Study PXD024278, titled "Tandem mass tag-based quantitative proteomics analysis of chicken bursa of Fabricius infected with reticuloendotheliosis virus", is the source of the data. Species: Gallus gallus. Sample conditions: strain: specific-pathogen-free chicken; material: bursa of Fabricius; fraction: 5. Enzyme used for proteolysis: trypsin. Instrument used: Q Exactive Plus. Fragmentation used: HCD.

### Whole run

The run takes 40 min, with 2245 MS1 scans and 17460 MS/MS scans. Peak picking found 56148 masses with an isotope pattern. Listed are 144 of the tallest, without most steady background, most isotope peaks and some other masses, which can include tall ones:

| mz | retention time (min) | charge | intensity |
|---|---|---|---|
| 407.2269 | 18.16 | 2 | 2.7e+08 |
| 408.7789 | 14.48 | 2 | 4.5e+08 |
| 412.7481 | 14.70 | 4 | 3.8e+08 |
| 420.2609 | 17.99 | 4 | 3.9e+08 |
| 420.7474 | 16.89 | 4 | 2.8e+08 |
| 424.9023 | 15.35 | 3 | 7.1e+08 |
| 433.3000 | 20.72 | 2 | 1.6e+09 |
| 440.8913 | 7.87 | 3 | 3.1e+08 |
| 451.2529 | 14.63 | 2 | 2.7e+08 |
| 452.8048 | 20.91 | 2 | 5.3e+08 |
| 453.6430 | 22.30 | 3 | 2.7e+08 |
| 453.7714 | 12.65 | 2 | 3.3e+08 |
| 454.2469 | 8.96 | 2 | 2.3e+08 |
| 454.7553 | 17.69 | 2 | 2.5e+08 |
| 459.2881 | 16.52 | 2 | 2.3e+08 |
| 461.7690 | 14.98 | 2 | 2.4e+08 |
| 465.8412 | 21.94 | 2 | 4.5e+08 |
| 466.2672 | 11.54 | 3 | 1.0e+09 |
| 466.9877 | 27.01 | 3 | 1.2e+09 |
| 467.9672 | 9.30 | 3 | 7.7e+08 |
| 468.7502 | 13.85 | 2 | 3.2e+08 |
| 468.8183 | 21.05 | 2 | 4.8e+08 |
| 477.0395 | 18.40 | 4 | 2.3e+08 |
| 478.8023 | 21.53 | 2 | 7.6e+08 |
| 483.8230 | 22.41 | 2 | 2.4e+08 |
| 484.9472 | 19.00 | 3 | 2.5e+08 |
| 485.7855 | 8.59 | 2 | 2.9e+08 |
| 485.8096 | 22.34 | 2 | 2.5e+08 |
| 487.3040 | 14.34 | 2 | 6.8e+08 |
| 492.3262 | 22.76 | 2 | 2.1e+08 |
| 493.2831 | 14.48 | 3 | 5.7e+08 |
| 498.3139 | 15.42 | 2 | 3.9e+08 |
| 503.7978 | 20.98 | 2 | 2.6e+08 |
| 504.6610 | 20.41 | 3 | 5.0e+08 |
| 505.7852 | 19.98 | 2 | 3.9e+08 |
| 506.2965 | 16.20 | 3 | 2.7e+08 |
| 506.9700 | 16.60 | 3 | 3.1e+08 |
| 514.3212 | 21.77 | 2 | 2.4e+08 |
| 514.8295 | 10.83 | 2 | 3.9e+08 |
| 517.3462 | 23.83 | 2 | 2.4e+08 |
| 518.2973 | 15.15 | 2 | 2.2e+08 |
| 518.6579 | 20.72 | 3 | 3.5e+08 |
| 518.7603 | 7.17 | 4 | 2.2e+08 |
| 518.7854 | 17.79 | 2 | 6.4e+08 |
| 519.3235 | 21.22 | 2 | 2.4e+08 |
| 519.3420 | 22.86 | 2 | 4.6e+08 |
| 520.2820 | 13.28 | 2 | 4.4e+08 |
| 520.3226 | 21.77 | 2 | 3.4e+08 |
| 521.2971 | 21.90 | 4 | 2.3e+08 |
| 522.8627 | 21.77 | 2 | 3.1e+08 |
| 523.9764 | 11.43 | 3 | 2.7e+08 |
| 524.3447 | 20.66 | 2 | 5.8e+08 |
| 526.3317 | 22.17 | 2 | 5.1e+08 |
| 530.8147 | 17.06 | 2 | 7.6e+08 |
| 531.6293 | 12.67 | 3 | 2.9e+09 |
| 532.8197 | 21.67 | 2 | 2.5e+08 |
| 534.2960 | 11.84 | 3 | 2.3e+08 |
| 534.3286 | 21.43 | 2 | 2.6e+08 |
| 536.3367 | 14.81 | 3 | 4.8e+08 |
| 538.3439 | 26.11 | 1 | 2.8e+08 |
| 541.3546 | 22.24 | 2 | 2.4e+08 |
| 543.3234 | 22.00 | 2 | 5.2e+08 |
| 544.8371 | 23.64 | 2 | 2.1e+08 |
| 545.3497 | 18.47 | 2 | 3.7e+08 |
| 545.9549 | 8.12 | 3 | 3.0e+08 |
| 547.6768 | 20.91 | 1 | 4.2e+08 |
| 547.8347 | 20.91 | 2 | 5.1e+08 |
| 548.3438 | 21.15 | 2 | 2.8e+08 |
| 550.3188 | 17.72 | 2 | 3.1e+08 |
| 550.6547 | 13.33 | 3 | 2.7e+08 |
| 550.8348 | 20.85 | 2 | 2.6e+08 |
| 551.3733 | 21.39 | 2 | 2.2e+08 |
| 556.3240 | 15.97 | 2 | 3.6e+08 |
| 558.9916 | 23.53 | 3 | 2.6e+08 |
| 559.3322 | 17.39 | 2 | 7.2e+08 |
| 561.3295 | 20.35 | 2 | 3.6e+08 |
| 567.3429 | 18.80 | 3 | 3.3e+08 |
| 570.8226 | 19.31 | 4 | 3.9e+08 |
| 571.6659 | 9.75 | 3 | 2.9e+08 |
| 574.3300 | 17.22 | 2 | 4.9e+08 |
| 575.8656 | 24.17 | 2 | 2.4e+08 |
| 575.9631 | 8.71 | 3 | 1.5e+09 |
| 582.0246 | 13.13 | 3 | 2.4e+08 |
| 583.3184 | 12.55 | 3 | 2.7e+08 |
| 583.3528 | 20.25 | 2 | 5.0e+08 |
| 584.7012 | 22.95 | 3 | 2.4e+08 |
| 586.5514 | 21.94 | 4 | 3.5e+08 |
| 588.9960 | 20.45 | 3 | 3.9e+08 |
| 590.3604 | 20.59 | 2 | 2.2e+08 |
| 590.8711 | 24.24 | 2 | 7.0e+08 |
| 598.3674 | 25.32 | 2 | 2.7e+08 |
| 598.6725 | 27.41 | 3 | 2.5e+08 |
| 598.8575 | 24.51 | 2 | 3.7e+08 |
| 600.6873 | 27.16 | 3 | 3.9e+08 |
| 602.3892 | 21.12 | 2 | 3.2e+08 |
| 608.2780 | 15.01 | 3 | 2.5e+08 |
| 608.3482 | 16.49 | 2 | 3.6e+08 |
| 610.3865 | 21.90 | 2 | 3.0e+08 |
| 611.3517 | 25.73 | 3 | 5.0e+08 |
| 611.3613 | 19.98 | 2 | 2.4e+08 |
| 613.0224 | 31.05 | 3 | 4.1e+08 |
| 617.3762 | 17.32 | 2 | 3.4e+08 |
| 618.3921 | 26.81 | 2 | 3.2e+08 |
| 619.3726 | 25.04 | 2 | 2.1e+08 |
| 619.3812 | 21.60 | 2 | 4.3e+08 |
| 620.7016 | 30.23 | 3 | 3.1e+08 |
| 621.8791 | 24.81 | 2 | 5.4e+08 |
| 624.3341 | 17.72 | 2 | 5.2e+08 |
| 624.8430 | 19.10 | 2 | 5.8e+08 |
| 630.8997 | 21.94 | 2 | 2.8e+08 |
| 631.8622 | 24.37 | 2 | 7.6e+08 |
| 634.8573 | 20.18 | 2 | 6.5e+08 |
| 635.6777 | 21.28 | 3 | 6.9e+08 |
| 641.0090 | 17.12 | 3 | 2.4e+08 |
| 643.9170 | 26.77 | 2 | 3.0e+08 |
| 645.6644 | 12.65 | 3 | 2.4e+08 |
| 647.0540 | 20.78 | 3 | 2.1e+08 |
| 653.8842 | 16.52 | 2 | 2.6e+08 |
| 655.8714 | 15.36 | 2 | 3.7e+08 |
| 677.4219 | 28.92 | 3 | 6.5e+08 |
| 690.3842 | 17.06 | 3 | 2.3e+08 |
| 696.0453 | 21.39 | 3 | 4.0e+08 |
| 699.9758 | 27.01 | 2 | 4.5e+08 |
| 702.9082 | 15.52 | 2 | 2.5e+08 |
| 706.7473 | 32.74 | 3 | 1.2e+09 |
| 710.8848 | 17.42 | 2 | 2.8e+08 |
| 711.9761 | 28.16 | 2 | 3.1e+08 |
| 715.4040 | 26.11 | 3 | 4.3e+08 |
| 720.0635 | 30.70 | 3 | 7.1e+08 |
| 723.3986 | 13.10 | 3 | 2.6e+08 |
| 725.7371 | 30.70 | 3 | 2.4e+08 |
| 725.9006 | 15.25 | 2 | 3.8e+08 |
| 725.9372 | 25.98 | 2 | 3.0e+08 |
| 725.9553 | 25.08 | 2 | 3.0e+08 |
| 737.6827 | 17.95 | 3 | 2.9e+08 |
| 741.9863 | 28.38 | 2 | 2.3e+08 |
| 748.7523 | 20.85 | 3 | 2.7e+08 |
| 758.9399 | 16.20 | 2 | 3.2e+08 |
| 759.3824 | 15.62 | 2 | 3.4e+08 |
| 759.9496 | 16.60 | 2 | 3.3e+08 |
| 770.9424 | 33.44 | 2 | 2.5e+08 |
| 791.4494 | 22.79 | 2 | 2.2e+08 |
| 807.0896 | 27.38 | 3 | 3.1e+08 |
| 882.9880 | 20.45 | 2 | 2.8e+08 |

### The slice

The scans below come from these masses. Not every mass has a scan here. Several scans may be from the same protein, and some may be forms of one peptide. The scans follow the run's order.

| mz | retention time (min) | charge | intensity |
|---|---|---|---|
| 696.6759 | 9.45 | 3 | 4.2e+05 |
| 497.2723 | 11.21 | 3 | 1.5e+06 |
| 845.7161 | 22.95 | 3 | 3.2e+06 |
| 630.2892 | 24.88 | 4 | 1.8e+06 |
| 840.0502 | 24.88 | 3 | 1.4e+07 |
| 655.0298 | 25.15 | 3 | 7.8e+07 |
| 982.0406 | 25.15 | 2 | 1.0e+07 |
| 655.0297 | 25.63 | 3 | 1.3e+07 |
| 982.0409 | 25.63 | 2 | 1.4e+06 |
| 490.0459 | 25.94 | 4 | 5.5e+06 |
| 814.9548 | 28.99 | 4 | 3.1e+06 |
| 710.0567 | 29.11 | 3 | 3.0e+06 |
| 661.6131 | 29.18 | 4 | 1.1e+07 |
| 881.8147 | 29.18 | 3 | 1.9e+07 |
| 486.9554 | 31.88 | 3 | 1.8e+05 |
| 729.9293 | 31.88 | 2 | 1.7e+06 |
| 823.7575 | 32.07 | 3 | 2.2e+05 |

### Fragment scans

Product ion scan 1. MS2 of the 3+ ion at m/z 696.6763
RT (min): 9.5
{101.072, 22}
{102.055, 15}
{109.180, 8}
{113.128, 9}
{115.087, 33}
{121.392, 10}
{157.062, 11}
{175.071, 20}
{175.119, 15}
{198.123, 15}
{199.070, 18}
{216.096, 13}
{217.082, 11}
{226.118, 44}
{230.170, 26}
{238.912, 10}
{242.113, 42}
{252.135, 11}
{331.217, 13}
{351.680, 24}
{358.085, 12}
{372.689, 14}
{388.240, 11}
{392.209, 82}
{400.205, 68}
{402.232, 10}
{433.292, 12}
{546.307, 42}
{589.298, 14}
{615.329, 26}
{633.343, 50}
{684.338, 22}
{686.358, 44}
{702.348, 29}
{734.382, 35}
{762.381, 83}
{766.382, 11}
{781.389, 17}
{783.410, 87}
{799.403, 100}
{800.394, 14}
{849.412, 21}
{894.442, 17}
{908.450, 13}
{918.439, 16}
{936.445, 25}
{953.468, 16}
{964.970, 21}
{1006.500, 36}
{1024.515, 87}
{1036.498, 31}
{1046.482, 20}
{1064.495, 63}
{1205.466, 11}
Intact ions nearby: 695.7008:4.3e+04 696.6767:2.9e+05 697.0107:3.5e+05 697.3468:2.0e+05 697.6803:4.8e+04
Call: (tmt)-TGGTSESSQP(ox)QPPGTGAQR (0.45); else (tmt)-TGGTSESSQPQPP(ox)GTGAQR (0.30); else something unlisted (0.25)
The peaks do not settle the modification site.
Source protein: Zyxin (ZYX, Q04584), if the peptide is right
Peak annotations under the best match: [(101.072, "immonium Q"), (102.055, "immonium E"), (157.062, "int(SS-H2O)"), (175.071, "int(SS)"), (175.119, "y1"), (198.123, "int(QP-CO)"), (199.070, "int(SE-H2O)"), (216.096, "int(SQ)"), (217.082, "int(SE)"), (226.118, "int(QP)"), (230.170, "intact tag"), (242.113, "int(QP(ox))"), (252.135, "int(PPG)"), (331.217, "b1"), (388.240, "b2"), (392.209, "y8²⁺"), (546.307, "b4"), (615.329, "b5-H2O"), (633.343, "b5"), (686.358, "y7"), (734.382, "a6"), (762.381, "b6"), (766.382, "y8-NH3"), (783.410, "y8"), (849.412, "b7"), (894.442, "y9-NH3"), (908.450, "a8"), (918.439, "b8-H2O"), (936.445, "b8"), (1006.500, "y10-H2O"), (1024.515, "y10"), (1064.495, "b9")]

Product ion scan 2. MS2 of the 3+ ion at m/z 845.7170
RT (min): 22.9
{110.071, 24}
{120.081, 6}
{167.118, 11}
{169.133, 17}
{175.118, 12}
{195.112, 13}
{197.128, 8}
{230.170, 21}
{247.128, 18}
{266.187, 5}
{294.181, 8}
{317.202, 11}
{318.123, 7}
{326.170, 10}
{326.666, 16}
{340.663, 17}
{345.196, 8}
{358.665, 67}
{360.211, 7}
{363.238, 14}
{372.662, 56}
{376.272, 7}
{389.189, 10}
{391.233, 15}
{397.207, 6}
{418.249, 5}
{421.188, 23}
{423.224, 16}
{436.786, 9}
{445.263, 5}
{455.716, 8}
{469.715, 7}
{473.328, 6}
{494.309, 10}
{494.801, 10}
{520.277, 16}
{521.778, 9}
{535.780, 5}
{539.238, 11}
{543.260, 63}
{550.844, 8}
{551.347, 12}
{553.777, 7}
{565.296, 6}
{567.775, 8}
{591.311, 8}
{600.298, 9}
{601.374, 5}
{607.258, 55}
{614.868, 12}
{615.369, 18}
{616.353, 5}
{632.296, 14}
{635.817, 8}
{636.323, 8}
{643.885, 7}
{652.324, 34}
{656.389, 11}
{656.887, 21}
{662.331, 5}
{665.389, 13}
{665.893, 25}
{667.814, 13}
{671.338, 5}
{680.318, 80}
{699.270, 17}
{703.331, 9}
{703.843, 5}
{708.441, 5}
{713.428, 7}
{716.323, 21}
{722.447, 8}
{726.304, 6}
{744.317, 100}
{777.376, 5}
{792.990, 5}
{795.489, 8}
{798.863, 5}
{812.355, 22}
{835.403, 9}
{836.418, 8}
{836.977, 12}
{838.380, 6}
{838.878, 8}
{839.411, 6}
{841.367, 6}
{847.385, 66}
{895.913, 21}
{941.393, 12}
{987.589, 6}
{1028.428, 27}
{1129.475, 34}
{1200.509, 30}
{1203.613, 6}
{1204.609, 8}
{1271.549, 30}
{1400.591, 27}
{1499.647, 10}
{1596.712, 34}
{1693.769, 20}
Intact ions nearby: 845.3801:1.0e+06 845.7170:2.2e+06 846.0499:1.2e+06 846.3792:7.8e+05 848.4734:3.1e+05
Call: (tmt)-DM(ox)DHPPPVEAATSELC(cam)GFC(cam)R isolated at M+1 (0.99)
Source protein: Zyxin (ZYX, Q04584)
Peak annotations: [(110.071, "immonium H"), (120.081, "immonium F"), (167.118, "int(PP-CO)"), (169.133, "int(PV-CO)"), (175.118, "y1"), (195.112, "int(PP)"), (197.128, "int(PV)"), (230.170, "intact tag"), (294.181, "int(PPV)"), (317.202, "a1"), (318.123, "y2-NH3"), (326.170, "int(PVE)"), (345.196, "b1"), (372.662, "b4²⁺"), (391.233, "int(PPPV)"), (397.207, "int(PVEA)"), (421.188, "b5²⁺"), (423.224, "int(PPVE)"), (469.715, "b6²⁺"), (520.277, "int(PPPVE)"), (539.238, "y4"), (543.260, "b3-CH4SO"), (565.296, "int(PPVEAA)"), (567.775, "b8²⁺"), (591.311, "int(PPPVEA)"), (607.258, "b3"), (632.296, "b9²⁺"), (667.814, "b10²⁺"), (680.318, "b4-CH4SO"), (699.270, "y5"), (703.331, "b11²⁺"), (716.323, "a4"), (726.304, "b4-H2O"), (744.317, "b4"), (777.376, "b5-CH4SO"), (798.863, "y14²⁺"), (812.355, "y6"), (838.380, "y15-H2O²⁺"), (838.878, "y15-NH3²⁺"), (841.367, "b5"), (847.385, "y15²⁺"), (895.913, "y16²⁺"), (941.393, "y7"), (1028.428, "y8"), (1129.475, "y9"), (1200.509, "y10"), (1271.549, "y11"), (1400.591, "y12"), (1499.647, "y13"), (1596.712, "y14"), (1693.769, "y15")]

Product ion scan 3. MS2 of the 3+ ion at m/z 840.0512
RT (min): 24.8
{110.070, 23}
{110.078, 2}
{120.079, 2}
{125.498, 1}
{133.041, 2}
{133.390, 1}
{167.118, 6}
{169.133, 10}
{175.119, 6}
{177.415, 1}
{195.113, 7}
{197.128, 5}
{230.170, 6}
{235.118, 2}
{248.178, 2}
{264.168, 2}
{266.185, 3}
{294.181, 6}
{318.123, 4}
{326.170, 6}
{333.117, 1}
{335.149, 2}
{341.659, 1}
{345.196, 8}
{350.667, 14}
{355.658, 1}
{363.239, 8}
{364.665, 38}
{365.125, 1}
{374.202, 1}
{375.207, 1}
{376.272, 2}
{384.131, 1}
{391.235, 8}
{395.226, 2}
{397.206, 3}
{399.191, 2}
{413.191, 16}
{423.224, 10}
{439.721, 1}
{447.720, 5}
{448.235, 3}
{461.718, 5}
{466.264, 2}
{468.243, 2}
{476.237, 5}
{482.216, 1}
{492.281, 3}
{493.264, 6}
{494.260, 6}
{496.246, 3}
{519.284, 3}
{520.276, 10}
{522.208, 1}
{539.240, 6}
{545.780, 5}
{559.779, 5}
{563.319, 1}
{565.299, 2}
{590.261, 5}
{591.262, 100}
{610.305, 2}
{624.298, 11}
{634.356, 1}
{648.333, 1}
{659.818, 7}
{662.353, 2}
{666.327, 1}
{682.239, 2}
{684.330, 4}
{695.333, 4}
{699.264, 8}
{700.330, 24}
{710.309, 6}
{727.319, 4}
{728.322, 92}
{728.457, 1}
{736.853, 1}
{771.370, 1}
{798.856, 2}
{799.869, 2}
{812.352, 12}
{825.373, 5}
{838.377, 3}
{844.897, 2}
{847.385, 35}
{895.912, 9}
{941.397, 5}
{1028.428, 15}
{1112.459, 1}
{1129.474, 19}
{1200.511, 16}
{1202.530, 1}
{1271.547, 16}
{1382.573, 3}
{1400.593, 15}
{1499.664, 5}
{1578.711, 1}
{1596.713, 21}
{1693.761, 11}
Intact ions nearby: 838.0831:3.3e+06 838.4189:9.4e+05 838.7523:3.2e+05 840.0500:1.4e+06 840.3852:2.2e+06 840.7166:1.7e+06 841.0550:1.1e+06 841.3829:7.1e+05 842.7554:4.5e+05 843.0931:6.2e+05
Call: (tmt)-DMDHPPPVEAATSELC(cam)GFC(cam)R (0.99)
Source protein: Zyxin (ZYX, Q04584)
Peak annotations: [(110.070, "immonium H"), (120.079, "immonium F"), (133.041, "immonium C(cam)"), (167.118, "int(PP-CO)"), (169.133, "int(PV-CO)"), (175.119, "y1"), (195.113, "int(PP)"), (197.128, "int(PV)"), (230.170, "intact tag"), (235.118, "int(HP)"), (294.181, "int(PPV)"), (318.123, "y2-NH3"), (326.170, "int(PVE)"), (335.149, "y2"), (345.196, "b1"), (355.658, "b4-H2O²⁺"), (364.665, "b4²⁺"), (365.125, "int(C(cam)GF)"), (384.131, "int(MDH)"), (391.235, "int(PPPV)"), (397.206, "int(PVEA)"), (413.191, "b5²⁺"), (423.224, "int(PPVE)"), (461.718, "b6²⁺"), (468.243, "int(PVEAA)"), (476.237, "b2"), (482.216, "y3"), (494.260, "int(PPVEA)"), (520.276, "int(PPPVE)"), (522.208, "y4-NH3"), (539.240, "y4"), (559.779, "b8²⁺"), (565.299, "int(PPVEAA)"), (591.262, "b3"), (624.298, "b9²⁺"), (659.818, "b10²⁺"), (682.239, "y5-NH3"), (695.333, "b11²⁺"), (699.264, "y5"), (700.330, "a4"), (710.309, "b4-H2O"), (728.322, "b4"), (736.853, "b12-H2O²⁺"), (798.856, "y14²⁺"), (812.352, "y6"), (825.373, "b5"), (838.377, "y15-H2O²⁺"), (844.897, "b14-H2O²⁺"), (847.385, "y15²⁺"), (895.912, "y16²⁺"), (941.397, "y7"), (1028.428, "y8"), (1129.474, "y9"), (1200.511, "y10"), (1271.547, "y11"), (1382.573, "y12-H2O"), (1400.593, "y12"), (1499.664, "y13"), (1578.711, "y14-H2O"), (1596.713, "y14"), (1693.761, "y15")]

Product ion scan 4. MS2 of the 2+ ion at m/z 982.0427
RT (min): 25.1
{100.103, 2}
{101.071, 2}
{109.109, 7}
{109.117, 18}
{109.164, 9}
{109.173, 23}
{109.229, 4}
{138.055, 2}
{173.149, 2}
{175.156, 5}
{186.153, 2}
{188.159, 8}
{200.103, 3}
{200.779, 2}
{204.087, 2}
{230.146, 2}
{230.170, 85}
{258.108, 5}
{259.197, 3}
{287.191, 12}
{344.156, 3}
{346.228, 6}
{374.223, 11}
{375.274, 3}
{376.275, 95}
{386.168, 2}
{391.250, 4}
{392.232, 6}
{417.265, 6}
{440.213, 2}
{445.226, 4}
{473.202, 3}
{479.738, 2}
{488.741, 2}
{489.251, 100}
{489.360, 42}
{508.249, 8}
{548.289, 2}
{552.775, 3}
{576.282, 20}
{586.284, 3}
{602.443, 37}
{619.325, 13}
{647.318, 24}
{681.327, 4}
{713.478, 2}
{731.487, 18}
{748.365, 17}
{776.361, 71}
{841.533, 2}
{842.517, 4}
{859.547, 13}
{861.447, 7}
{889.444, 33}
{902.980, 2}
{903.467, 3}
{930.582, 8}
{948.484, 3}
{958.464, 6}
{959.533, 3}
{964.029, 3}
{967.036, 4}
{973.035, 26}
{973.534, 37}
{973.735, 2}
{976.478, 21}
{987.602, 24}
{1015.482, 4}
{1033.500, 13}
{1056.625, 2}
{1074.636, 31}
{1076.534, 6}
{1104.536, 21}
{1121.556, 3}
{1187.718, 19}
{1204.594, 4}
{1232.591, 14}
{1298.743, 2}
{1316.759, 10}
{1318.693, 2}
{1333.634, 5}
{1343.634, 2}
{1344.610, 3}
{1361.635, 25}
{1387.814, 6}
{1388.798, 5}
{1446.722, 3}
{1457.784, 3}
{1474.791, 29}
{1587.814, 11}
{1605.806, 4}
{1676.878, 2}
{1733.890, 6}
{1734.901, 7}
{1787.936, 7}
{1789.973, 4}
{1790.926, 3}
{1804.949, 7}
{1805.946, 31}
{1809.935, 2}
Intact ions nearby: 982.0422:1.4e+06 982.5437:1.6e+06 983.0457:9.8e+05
Call: (tmt)-GSN(deam)SAELSGAQELLK(tmt) (0.99)
Source protein: Gelsolin (GSN, O93510)
Peak annotations: [(101.071, "immonium Q"), (200.103, "int(AQ)"), (230.170, "intact tag"), (258.108, "int(QE)"), (259.197, "a1"), (287.191, "b1"), (344.156, "int(SGAQ)"), (346.228, "a2"), (374.223, "b2"), (376.275, "y1"), (386.168, "int(GAQE)"), (489.251, "b3"), (489.360, "y2"), (548.289, "a4"), (576.282, "b4"), (602.443, "y3"), (619.325, "a5"), (647.318, "b5"), (713.478, "y4-H2O"), (731.487, "y4"), (748.365, "a6"), (776.361, "b6"), (841.533, "y5-H2O"), (842.517, "y5-NH3"), (859.547, "y5"), (861.447, "a7"), (889.444, "b7"), (930.582, "y6"), (948.484, "a8"), (958.464, "b8-H2O"), (973.035, "p-H2O²⁺"), (973.534, "p-NH3²⁺"), (976.478, "b8"), (987.602, "y7"), (1015.482, "b9-H2O"), (1033.500, "b9"), (1056.625, "y8-H2O"), (1074.636, "y8"), (1076.534, "a10"), (1104.536, "b10"), (1187.718, "y9"), (1204.594, "a11"), (1232.591, "b11"), (1298.743, "y10-H2O"), (1316.759, "y10"), (1333.634, "a12"), (1343.634, "b12-H2O"), (1344.610, "b12-NH3"), (1361.635, "b12"), (1587.814, "b14"), (1676.878, "y14")]

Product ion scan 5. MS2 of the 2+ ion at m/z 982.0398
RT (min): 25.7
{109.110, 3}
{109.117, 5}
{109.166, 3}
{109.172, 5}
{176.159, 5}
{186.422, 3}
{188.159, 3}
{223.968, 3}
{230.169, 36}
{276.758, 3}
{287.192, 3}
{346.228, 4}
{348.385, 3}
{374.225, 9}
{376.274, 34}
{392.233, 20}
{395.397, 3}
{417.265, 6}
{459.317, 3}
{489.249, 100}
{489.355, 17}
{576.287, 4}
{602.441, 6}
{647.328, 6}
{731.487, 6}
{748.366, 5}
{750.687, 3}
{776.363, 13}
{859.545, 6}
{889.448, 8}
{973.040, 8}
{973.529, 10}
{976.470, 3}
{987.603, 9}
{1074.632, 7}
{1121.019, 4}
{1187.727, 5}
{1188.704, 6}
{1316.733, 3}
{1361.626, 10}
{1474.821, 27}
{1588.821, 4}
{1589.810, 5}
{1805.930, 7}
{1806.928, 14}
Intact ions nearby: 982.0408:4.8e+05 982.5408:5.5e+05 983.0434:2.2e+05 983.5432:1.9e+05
Same precursor as scan 4. Shared peaks include that scan's y1, y2, y3, y4, y5, y7, y8 and y9.
Call: (tmt)-GSN(deam)SAELSGAQELLK(tmt) (0.99)
Source protein: Gelsolin (GSN, O93510)
Peak annotations: [(230.169, "intact tag"), (287.192, "b1"), (346.228, "a2"), (374.225, "b2"), (376.274, "y1"), (489.249, "b3"), (489.355, "y2"), (576.287, "b4"), (602.441, "y3"), (647.328, "b5"), (731.487, "y4"), (748.366, "a6"), (776.363, "b6"), (859.545, "y5"), (889.448, "b7"), (973.040, "p-H2O²⁺"), (973.529, "p-NH3²⁺"), (976.470, "b8"), (987.603, "y7"), (1074.632, "y8"), (1187.727, "y9"), (1361.626, "b12"), (1474.821, "y12")]

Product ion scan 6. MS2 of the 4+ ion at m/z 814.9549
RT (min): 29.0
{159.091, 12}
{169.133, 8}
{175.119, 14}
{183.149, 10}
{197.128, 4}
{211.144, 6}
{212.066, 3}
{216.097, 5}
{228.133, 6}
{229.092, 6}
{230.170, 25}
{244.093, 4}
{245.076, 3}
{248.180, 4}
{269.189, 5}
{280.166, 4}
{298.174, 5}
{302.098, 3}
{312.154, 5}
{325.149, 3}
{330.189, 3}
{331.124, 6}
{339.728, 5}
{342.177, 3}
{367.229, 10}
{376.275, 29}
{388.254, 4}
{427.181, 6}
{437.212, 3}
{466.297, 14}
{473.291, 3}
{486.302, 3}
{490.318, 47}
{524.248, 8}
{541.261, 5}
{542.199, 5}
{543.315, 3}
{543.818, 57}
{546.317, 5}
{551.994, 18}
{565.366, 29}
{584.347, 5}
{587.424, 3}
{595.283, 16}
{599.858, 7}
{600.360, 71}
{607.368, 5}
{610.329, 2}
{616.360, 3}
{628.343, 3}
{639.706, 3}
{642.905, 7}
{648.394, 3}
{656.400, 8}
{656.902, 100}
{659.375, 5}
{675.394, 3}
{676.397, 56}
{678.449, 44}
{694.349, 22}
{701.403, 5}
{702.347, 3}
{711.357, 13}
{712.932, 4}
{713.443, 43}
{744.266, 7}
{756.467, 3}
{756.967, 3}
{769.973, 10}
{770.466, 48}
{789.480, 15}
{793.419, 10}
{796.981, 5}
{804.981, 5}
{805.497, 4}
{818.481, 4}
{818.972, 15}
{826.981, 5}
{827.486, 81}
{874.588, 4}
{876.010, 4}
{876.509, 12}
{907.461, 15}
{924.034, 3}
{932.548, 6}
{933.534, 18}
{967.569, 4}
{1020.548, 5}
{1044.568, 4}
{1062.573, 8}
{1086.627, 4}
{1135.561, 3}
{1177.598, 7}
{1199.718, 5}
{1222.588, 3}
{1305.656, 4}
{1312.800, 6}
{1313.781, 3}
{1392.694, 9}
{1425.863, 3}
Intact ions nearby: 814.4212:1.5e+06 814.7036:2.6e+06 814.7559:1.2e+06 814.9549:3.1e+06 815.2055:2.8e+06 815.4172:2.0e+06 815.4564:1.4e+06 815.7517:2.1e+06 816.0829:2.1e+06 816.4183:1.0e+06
Call: (tmt)-K(tmt)AGQQDLIINNPLSQDEGSLWNK(tmt) isolated at M+1 (0.99)
Source protein: TBC1 domain family member 5 (TBC1D5, A0A8V0X5W4)
Peak annotations: [(159.091, "immonium W"), (183.149, "int(PL-CO)"), (211.144, "int(PL)"), (216.097, "int(SQ)"), (228.133, "int(IN)"), (229.092, "int(NN)"), (230.170, "intact tag"), (244.093, "int(QD)"), (245.076, "int(DE)"), (280.166, "int(PLS-H2O)"), (298.174, "int(PLS)"), (302.098, "int(DEG)"), (330.189, "y3-NH3²⁺"), (331.124, "int(SQD)"), (342.177, "int(INN)"), (376.275, "y1"), (473.291, "y2-NH3"), (486.302, "b5²⁺"), (490.318, "y2"), (541.261, "int(PLSQD)"), (543.818, "b6²⁺"), (587.424, "b1"), (600.360, "b7²⁺"), (648.394, "b8-NH3²⁺"), (656.902, "b8²⁺"), (659.375, "y3-NH3"), (676.397, "y3"), (713.443, "b9²⁺"), (770.466, "b10²⁺"), (789.480, "y4"), (818.481, "b11-H2O²⁺"), (818.972, "b11-NH3²⁺"), (827.486, "b11²⁺"), (876.010, "b12²⁺"), (876.509, "y5"), (924.034, "b13-NH3²⁺"), (932.548, "b13²⁺"), (933.534, "y6"), (1044.568, "y7-H2O"), (1062.573, "y7"), (1086.627, "b6"), (1177.598, "y8"), (1199.718, "b7"), (1305.656, "y9"), (1312.800, "b8"), (1392.694, "y10")]

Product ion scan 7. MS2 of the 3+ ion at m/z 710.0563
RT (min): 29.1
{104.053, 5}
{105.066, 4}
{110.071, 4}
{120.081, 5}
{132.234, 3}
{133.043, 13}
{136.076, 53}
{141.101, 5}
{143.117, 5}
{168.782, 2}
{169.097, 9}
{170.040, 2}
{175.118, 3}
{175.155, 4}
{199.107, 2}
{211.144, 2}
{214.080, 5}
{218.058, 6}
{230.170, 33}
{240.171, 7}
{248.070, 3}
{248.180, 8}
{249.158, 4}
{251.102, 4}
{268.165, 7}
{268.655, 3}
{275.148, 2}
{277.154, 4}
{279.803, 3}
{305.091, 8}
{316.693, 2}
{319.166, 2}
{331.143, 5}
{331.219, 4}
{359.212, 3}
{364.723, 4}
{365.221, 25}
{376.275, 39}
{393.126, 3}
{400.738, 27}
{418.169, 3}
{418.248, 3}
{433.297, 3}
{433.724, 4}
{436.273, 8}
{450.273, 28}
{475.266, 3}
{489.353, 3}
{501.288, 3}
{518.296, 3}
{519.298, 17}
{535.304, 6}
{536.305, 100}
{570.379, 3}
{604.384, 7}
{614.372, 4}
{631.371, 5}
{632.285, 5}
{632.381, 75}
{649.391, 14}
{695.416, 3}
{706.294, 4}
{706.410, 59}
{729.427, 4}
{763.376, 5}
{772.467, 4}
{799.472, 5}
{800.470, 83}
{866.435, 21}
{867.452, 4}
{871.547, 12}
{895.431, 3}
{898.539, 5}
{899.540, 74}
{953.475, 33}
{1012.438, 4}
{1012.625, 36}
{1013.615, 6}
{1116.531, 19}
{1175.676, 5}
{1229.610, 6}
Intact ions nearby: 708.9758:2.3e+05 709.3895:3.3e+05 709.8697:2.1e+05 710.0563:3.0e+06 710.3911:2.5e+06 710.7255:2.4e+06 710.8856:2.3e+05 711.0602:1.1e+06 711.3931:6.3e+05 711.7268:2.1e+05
Call: (tmt)-TSTLPAVLYSC(cam)GIC(cam)K(tmt) (0.99)
Source protein: PHD finger protein 14 (PHF14, A0A8V0XAW4)
Peak annotations: [(133.043, "immonium C(cam)"), (136.076, "immonium Y"), (141.101, "int(PA-CO)"), (169.097, "int(PA)"), (211.144, "int(LP)"), (218.058, "int(C(cam)G)"), (230.170, "intact tag"), (248.070, "int(SC(cam))"), (249.158, "int(LY-CO)"), (251.102, "int(YS)"), (268.165, "int(PAV)"), (268.655, "y2²⁺"), (277.154, "int(LY)"), (305.091, "int(SC(cam)G)"), (331.143, "int(C(cam)GI)"), (331.219, "b1"), (376.275, "y1"), (418.248, "b2"), (433.724, "y5²⁺"), (501.288, "b3-H2O"), (518.296, "y2-H2O"), (519.298, "b3"), (536.305, "y2"), (604.384, "a4"), (614.372, "b4-H2O"), (632.381, "b4"), (649.391, "y3"), (706.410, "y4"), (729.427, "b5"), (800.470, "b6"), (866.435, "y5"), (871.547, "a7"), (899.540, "b7"), (953.475, "y6"), (1012.625, "b8"), (1116.531, "y7"), (1175.676, "b9"), (1229.610, "y8")]

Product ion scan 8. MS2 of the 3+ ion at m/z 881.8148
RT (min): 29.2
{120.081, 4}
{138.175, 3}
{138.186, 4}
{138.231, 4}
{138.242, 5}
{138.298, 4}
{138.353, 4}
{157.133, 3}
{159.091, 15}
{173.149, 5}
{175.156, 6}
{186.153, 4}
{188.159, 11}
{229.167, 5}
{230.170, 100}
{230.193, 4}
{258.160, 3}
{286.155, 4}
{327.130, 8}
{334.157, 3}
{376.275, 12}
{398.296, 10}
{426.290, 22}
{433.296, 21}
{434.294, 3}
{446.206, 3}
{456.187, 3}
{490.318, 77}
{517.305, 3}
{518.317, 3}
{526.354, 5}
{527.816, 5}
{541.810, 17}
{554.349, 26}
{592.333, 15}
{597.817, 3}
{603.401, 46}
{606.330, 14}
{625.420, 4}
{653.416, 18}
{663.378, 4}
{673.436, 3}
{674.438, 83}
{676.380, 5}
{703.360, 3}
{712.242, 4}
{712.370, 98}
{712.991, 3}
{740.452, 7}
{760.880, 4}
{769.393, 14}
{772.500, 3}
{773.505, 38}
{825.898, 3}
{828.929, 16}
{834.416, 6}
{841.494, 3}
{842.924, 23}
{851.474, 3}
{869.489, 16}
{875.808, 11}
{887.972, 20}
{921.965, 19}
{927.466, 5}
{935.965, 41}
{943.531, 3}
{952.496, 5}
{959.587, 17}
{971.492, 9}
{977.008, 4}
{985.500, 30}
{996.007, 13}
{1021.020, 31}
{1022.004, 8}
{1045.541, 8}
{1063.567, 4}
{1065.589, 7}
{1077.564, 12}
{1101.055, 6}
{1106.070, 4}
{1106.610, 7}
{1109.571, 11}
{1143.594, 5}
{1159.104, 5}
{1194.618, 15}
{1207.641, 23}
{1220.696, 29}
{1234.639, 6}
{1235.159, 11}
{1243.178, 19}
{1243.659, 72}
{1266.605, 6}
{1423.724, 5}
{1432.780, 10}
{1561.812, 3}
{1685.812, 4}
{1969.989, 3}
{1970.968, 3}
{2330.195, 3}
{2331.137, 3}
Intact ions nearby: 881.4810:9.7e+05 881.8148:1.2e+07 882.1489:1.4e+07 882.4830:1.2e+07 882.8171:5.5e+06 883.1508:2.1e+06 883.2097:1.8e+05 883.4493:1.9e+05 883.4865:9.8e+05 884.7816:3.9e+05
Call: (tmt)-PVQVSEGREPDNFWVALGGK(tmt) (0.99)
Source protein: Gelsolin (GSN, O93510)
Peak annotations: [(120.081, "immonium F"), (159.091, "immonium W"), (230.170, "intact tag"), (258.160, "int(WV-CO)"), (286.155, "int(WV)"), (327.130, "int(PDN)"), (334.157, "int(FW)"), (376.275, "y1"), (398.296, "a2"), (426.290, "b2"), (433.296, "y2"), (490.318, "y3"), (526.354, "a3"), (541.810, "b8²⁺"), (554.349, "b3"), (597.817, "b9-NH3²⁺"), (603.401, "y4"), (606.330, "b9²⁺"), (625.420, "a4"), (653.416, "b4"), (674.438, "y5"), (703.360, "b11-H2O²⁺"), (712.370, "b11²⁺"), (740.452, "b5"), (760.880, "b12-NH3²⁺"), (769.393, "b12²⁺"), (773.505, "y6"), (834.416, "b13-NH3²⁺"), (841.494, "a6"), (842.924, "b13²⁺"), (851.474, "b6-H2O"), (869.489, "b6"), (875.808, "p-H2O³⁺"), (887.972, "y14²⁺"), (935.965, "b14²⁺"), (952.496, "y15²⁺"), (959.587, "y7"), (985.500, "b15²⁺"), (996.007, "y16²⁺"), (1021.020, "b16²⁺"), (1045.541, "y17²⁺"), (1065.589, "b8-NH3"), (1077.564, "b17²⁺"), (1101.055, "y18-NH3²⁺"), (1106.070, "b18²⁺"), (1109.571, "y18²⁺"), (1159.104, "y19²⁺"), (1194.618, "b9-NH3"), (1220.696, "y9"), (1423.724, "b11"), (1432.780, "y11"), (1561.812, "y12"), (1969.989, "b15")]

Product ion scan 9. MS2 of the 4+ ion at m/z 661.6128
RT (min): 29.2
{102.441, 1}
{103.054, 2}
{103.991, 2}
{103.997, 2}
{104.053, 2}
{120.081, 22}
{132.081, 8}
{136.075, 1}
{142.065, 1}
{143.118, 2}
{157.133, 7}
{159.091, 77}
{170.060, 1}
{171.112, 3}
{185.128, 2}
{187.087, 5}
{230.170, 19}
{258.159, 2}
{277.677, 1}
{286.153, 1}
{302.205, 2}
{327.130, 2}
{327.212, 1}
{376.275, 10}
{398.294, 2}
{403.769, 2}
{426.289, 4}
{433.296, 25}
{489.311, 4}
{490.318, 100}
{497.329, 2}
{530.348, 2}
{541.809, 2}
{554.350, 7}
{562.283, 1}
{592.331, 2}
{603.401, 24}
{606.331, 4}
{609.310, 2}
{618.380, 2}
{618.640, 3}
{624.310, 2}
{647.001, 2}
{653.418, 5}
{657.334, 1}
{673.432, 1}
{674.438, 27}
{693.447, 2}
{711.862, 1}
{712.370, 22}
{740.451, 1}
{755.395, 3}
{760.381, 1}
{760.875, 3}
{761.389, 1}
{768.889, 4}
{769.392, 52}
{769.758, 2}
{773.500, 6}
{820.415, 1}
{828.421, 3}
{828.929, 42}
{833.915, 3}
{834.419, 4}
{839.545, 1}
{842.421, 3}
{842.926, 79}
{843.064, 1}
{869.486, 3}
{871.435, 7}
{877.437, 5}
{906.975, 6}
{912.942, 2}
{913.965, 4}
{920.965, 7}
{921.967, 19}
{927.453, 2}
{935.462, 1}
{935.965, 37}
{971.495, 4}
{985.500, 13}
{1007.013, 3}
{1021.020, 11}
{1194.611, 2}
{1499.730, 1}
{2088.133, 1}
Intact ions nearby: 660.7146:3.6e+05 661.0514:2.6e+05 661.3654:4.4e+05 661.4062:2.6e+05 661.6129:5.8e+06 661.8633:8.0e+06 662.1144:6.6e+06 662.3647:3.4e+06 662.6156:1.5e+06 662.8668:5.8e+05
Same neutral mass as scan 8, at another charge and at about the same time. The peaks in common include scan 8's b15²⁺, b16²⁺, y1, y2, y3, y4, y5 and y6.
Call: (tmt)-PVQVSEGREPDNFWVALGGK(tmt) (0.99)
Source protein: Gelsolin (GSN, O93510)
Peak annotations: [(120.081, "immonium F"), (143.118, "int(VA-CO)"), (157.133, "int(AL-CO)"), (159.091, "immonium W"), (171.112, "int(VA)"), (185.128, "int(AL)"), (230.170, "intact tag"), (258.159, "int(WV-CO)"), (286.153, "int(WV)"), (302.205, "y4²⁺"), (327.130, "int(PDN)"), (376.275, "y1"), (398.294, "a2"), (426.289, "b2"), (433.296, "y2"), (490.318, "y3"), (541.809, "b8²⁺"), (554.350, "b3"), (603.401, "y4"), (606.331, "b9²⁺"), (653.418, "b4"), (674.438, "y5"), (712.370, "b11²⁺"), (740.451, "b5"), (760.381, "b12-H2O²⁺"), (760.875, "b12-NH3²⁺"), (769.392, "b12²⁺"), (773.500, "y6"), (833.915, "b13-H2O²⁺"), (834.419, "b13-NH3²⁺"), (842.926, "b13²⁺"), (869.486, "b6"), (927.453, "b14-NH3²⁺"), (935.965, "b14²⁺"), (985.500, "b15²⁺"), (1021.020, "b16²⁺")]

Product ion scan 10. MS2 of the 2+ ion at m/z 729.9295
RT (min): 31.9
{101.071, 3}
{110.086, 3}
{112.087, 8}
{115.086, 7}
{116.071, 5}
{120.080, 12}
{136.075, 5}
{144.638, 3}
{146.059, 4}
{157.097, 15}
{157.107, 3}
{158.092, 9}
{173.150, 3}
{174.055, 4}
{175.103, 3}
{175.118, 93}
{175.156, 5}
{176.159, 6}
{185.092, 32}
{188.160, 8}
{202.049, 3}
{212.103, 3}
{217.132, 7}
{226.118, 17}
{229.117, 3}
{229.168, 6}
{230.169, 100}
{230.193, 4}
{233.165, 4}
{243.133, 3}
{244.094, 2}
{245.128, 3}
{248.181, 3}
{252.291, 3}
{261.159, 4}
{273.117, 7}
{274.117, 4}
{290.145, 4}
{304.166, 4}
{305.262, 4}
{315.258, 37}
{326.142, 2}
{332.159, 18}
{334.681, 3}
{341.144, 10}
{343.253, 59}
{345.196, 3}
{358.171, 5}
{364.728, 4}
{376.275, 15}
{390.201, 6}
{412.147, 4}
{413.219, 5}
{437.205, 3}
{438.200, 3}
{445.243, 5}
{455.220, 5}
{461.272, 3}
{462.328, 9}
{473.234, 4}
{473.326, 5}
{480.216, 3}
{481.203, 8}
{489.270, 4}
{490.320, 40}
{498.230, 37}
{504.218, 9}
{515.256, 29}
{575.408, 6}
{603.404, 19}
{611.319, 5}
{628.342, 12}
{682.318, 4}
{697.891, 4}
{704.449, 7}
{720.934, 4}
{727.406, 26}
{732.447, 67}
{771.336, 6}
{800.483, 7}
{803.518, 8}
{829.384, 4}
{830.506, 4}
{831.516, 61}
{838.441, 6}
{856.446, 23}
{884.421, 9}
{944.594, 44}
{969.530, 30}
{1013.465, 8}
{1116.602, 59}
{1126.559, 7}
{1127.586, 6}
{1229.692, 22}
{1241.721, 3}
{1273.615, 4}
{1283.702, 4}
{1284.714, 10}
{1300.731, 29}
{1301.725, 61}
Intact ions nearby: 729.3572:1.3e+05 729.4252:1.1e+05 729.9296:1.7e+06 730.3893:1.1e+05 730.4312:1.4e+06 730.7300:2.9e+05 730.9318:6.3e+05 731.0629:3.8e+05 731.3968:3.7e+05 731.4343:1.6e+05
Call: (tmt)-LFLEVLPQDR (0.99)
Source protein: TBC1 domain family member 5 (TBC1D5, A0A8V0X5W4)
Peak annotations: [(101.071, "immonium Q"), (112.087, "immonium R-NH3"), (120.080, "immonium F"), (157.107, "y1-H2O"), (158.092, "y1-NH3"), (175.118, "y1"), (226.118, "int(PQ)"), (229.117, "int(EV)"), (230.169, "intact tag"), (233.165, "int(FL-CO)"), (243.133, "int(LE)"), (261.159, "int(FL)"), (273.117, "y2-NH3"), (290.145, "y2"), (315.258, "a1"), (341.144, "int(PQD)"), (343.253, "b1"), (390.201, "int(FLE)"), (462.328, "a2"), (489.270, "int(FLEV)"), (490.320, "b2"), (498.230, "y4-NH3"), (515.256, "y4"), (575.408, "a3"), (603.404, "b3"), (628.342, "y5"), (704.449, "a4"), (727.406, "y6"), (732.447, "b4"), (803.518, "a5"), (831.516, "b5"), (838.441, "y7-H2O"), (856.446, "y7"), (944.594, "b6"), (969.530, "y8"), (1116.602, "y9")]

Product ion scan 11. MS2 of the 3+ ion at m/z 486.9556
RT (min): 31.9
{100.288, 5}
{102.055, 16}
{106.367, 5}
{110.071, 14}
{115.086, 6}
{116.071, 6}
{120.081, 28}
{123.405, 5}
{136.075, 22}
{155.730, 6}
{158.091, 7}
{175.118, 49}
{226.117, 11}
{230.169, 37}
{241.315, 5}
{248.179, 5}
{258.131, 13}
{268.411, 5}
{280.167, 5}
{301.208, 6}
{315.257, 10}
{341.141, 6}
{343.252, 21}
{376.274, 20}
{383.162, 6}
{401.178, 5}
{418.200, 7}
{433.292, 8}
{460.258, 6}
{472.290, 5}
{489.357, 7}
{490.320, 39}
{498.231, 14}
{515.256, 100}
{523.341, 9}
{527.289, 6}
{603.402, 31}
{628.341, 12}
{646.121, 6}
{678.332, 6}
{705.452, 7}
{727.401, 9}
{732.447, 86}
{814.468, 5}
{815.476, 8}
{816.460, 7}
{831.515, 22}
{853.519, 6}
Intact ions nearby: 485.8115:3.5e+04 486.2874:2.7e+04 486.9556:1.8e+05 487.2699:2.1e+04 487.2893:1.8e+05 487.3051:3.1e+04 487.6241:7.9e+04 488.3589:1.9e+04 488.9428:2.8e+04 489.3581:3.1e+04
Same neutral mass as scan 10, at another charge and at about the same time. Recurring here: that scan's b2, b3, b4, b5, y1, y4, y5 and y6.
Call: (tmt)-LFLEVLPQDR (0.99)
Source protein: TBC1 domain family member 5 (TBC1D5, A0A8V0X5W4)
Peak annotations: [(102.055, "immonium E"), (120.081, "immonium F"), (158.091, "y1-NH3"), (175.118, "y1"), (226.117, "int(PQ)"), (230.169, "intact tag"), (258.131, "y4²⁺"), (315.257, "a1"), (343.252, "b1"), (401.178, "y3-NH3"), (418.200, "y3"), (490.320, "b2"), (498.231, "y4-NH3"), (515.256, "y4"), (603.402, "b3"), (628.341, "y5"), (727.401, "y6"), (732.447, "b4"), (831.515, "b5")]

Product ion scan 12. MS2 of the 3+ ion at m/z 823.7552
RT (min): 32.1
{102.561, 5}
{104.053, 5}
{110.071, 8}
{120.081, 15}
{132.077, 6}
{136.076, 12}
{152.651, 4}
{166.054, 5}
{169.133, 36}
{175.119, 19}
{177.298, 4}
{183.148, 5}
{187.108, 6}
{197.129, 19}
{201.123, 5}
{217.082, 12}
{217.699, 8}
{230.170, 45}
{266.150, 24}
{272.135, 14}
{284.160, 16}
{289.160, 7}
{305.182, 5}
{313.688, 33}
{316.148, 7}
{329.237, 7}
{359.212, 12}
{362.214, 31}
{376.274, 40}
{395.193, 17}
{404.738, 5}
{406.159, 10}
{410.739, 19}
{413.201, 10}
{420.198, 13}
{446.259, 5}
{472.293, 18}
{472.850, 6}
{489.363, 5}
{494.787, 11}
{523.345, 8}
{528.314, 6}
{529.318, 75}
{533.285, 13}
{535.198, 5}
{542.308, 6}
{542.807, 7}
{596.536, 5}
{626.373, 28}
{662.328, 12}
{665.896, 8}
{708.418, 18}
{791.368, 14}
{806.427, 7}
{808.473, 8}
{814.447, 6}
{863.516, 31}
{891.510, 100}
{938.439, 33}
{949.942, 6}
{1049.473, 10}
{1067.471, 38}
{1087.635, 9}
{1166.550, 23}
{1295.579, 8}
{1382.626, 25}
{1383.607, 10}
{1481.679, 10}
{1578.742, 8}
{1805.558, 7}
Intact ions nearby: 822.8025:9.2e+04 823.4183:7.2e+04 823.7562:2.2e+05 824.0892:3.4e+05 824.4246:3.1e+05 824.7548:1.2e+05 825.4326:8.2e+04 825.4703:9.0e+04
Call: (tmt)-ELGPPPAPVSEVEFEEIMNR (0.99)
Source protein: Cleavage and polyadenylation specific factor 7 (CPSF7, A0A8V0Z5S4)
Peak annotations: [(104.053, "immonium M"), (120.081, "immonium F"), (169.133, "int(PV-CO)"), (175.119, "y1"), (187.108, "int(VS)"), (197.129, "int(PV)"), (217.082, "int(SE)"), (230.170, "intact tag"), (266.150, "int(PPA)"), (272.135, "y2-NH3"), (284.160, "int(PVS)"), (289.160, "y2"), (316.148, "int(VSE)"), (359.212, "b1"), (406.159, "int(EFE)"), (413.201, "int(PVSE)"), (420.198, "y3"), (472.293, "b2"), (529.318, "b3"), (533.285, "y4"), (535.198, "int(EFEE)"), (626.373, "b4"), (662.328, "y5"), (791.368, "y6"), (863.516, "a7"), (891.510, "b7"), (938.439, "y7"), (1049.473, "y8-H2O"), (1067.471, "y8"), (1087.635, "b9"), (1166.550, "y9"), (1295.579, "y10"), (1382.626, "y11"), (1481.679, "y12"), (1578.742, "y13")]

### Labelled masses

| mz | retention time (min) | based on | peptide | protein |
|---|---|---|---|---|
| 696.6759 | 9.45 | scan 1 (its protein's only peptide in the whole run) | (tmt)-TGGTSESSQP(ox)QPPGTGAQR (only a guess) | ZYX, if the peptide is right (rests on one peptide) |
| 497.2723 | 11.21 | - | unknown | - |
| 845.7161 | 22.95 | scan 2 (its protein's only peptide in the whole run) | (tmt)-DM(ox)DHPPPVEAATSELC(cam)GFC(cam)R isolated at M+1 | ZYX (rests on one peptide) |
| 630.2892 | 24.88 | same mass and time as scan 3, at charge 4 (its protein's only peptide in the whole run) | (tmt)-DMDHPPPVEAATSELC(cam)GFC(cam)R | ZYX (rests on one peptide) |
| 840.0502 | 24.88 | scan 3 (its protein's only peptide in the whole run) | (tmt)-DMDHPPPVEAATSELC(cam)GFC(cam)R | ZYX (rests on one peptide) |
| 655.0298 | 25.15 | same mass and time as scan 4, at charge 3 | (tmt)-GSN(deam)SAELSGAQELLK(tmt) | GSN |
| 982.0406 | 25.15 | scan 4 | (tmt)-GSN(deam)SAELSGAQELLK(tmt) | GSN |
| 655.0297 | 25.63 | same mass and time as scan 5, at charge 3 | (tmt)-GSN(deam)SAELSGAQELLK(tmt) | GSN |
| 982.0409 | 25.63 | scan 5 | (tmt)-GSN(deam)SAELSGAQELLK(tmt) | GSN |
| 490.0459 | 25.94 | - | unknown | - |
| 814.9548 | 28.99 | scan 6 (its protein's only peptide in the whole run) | (tmt)-K(tmt)AGQQDLIINNPLSQDEGSLWNK(tmt) isolated at M+1 | TBC1D5 (rests on one peptide) |
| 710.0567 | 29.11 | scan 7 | (tmt)-TSTLPAVLYSC(cam)GIC(cam)K(tmt) | PHF14 |
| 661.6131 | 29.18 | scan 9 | (tmt)-PVQVSEGREPDNFWVALGGK(tmt) | GSN |
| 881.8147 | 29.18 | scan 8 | (tmt)-PVQVSEGREPDNFWVALGGK(tmt) | GSN |
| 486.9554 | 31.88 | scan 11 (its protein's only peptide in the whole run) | (tmt)-LFLEVLPQDR | TBC1D5 (rests on one peptide) |
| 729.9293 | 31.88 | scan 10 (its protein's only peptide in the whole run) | (tmt)-LFLEVLPQDR | TBC1D5 (rests on one peptide) |
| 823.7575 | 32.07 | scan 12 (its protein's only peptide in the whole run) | (tmt)-ELGPPPAPVSEVEFEEIMNR | CPSF7 (rests on one peptide) |

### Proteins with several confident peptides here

- Scans 4, 5, 8 and 9: 2 peptides of Gelsolin (GSN, O93510). These scans cover residues 605-619 and 625-644 of its 778 residues.
- Scans 6, 10 and 11: 2 peptides of TBC1 domain family member 5 (TBC1D5, A0A8V0X5W4). These scans cover residues 128-137 and 164-186 of its 828 residues.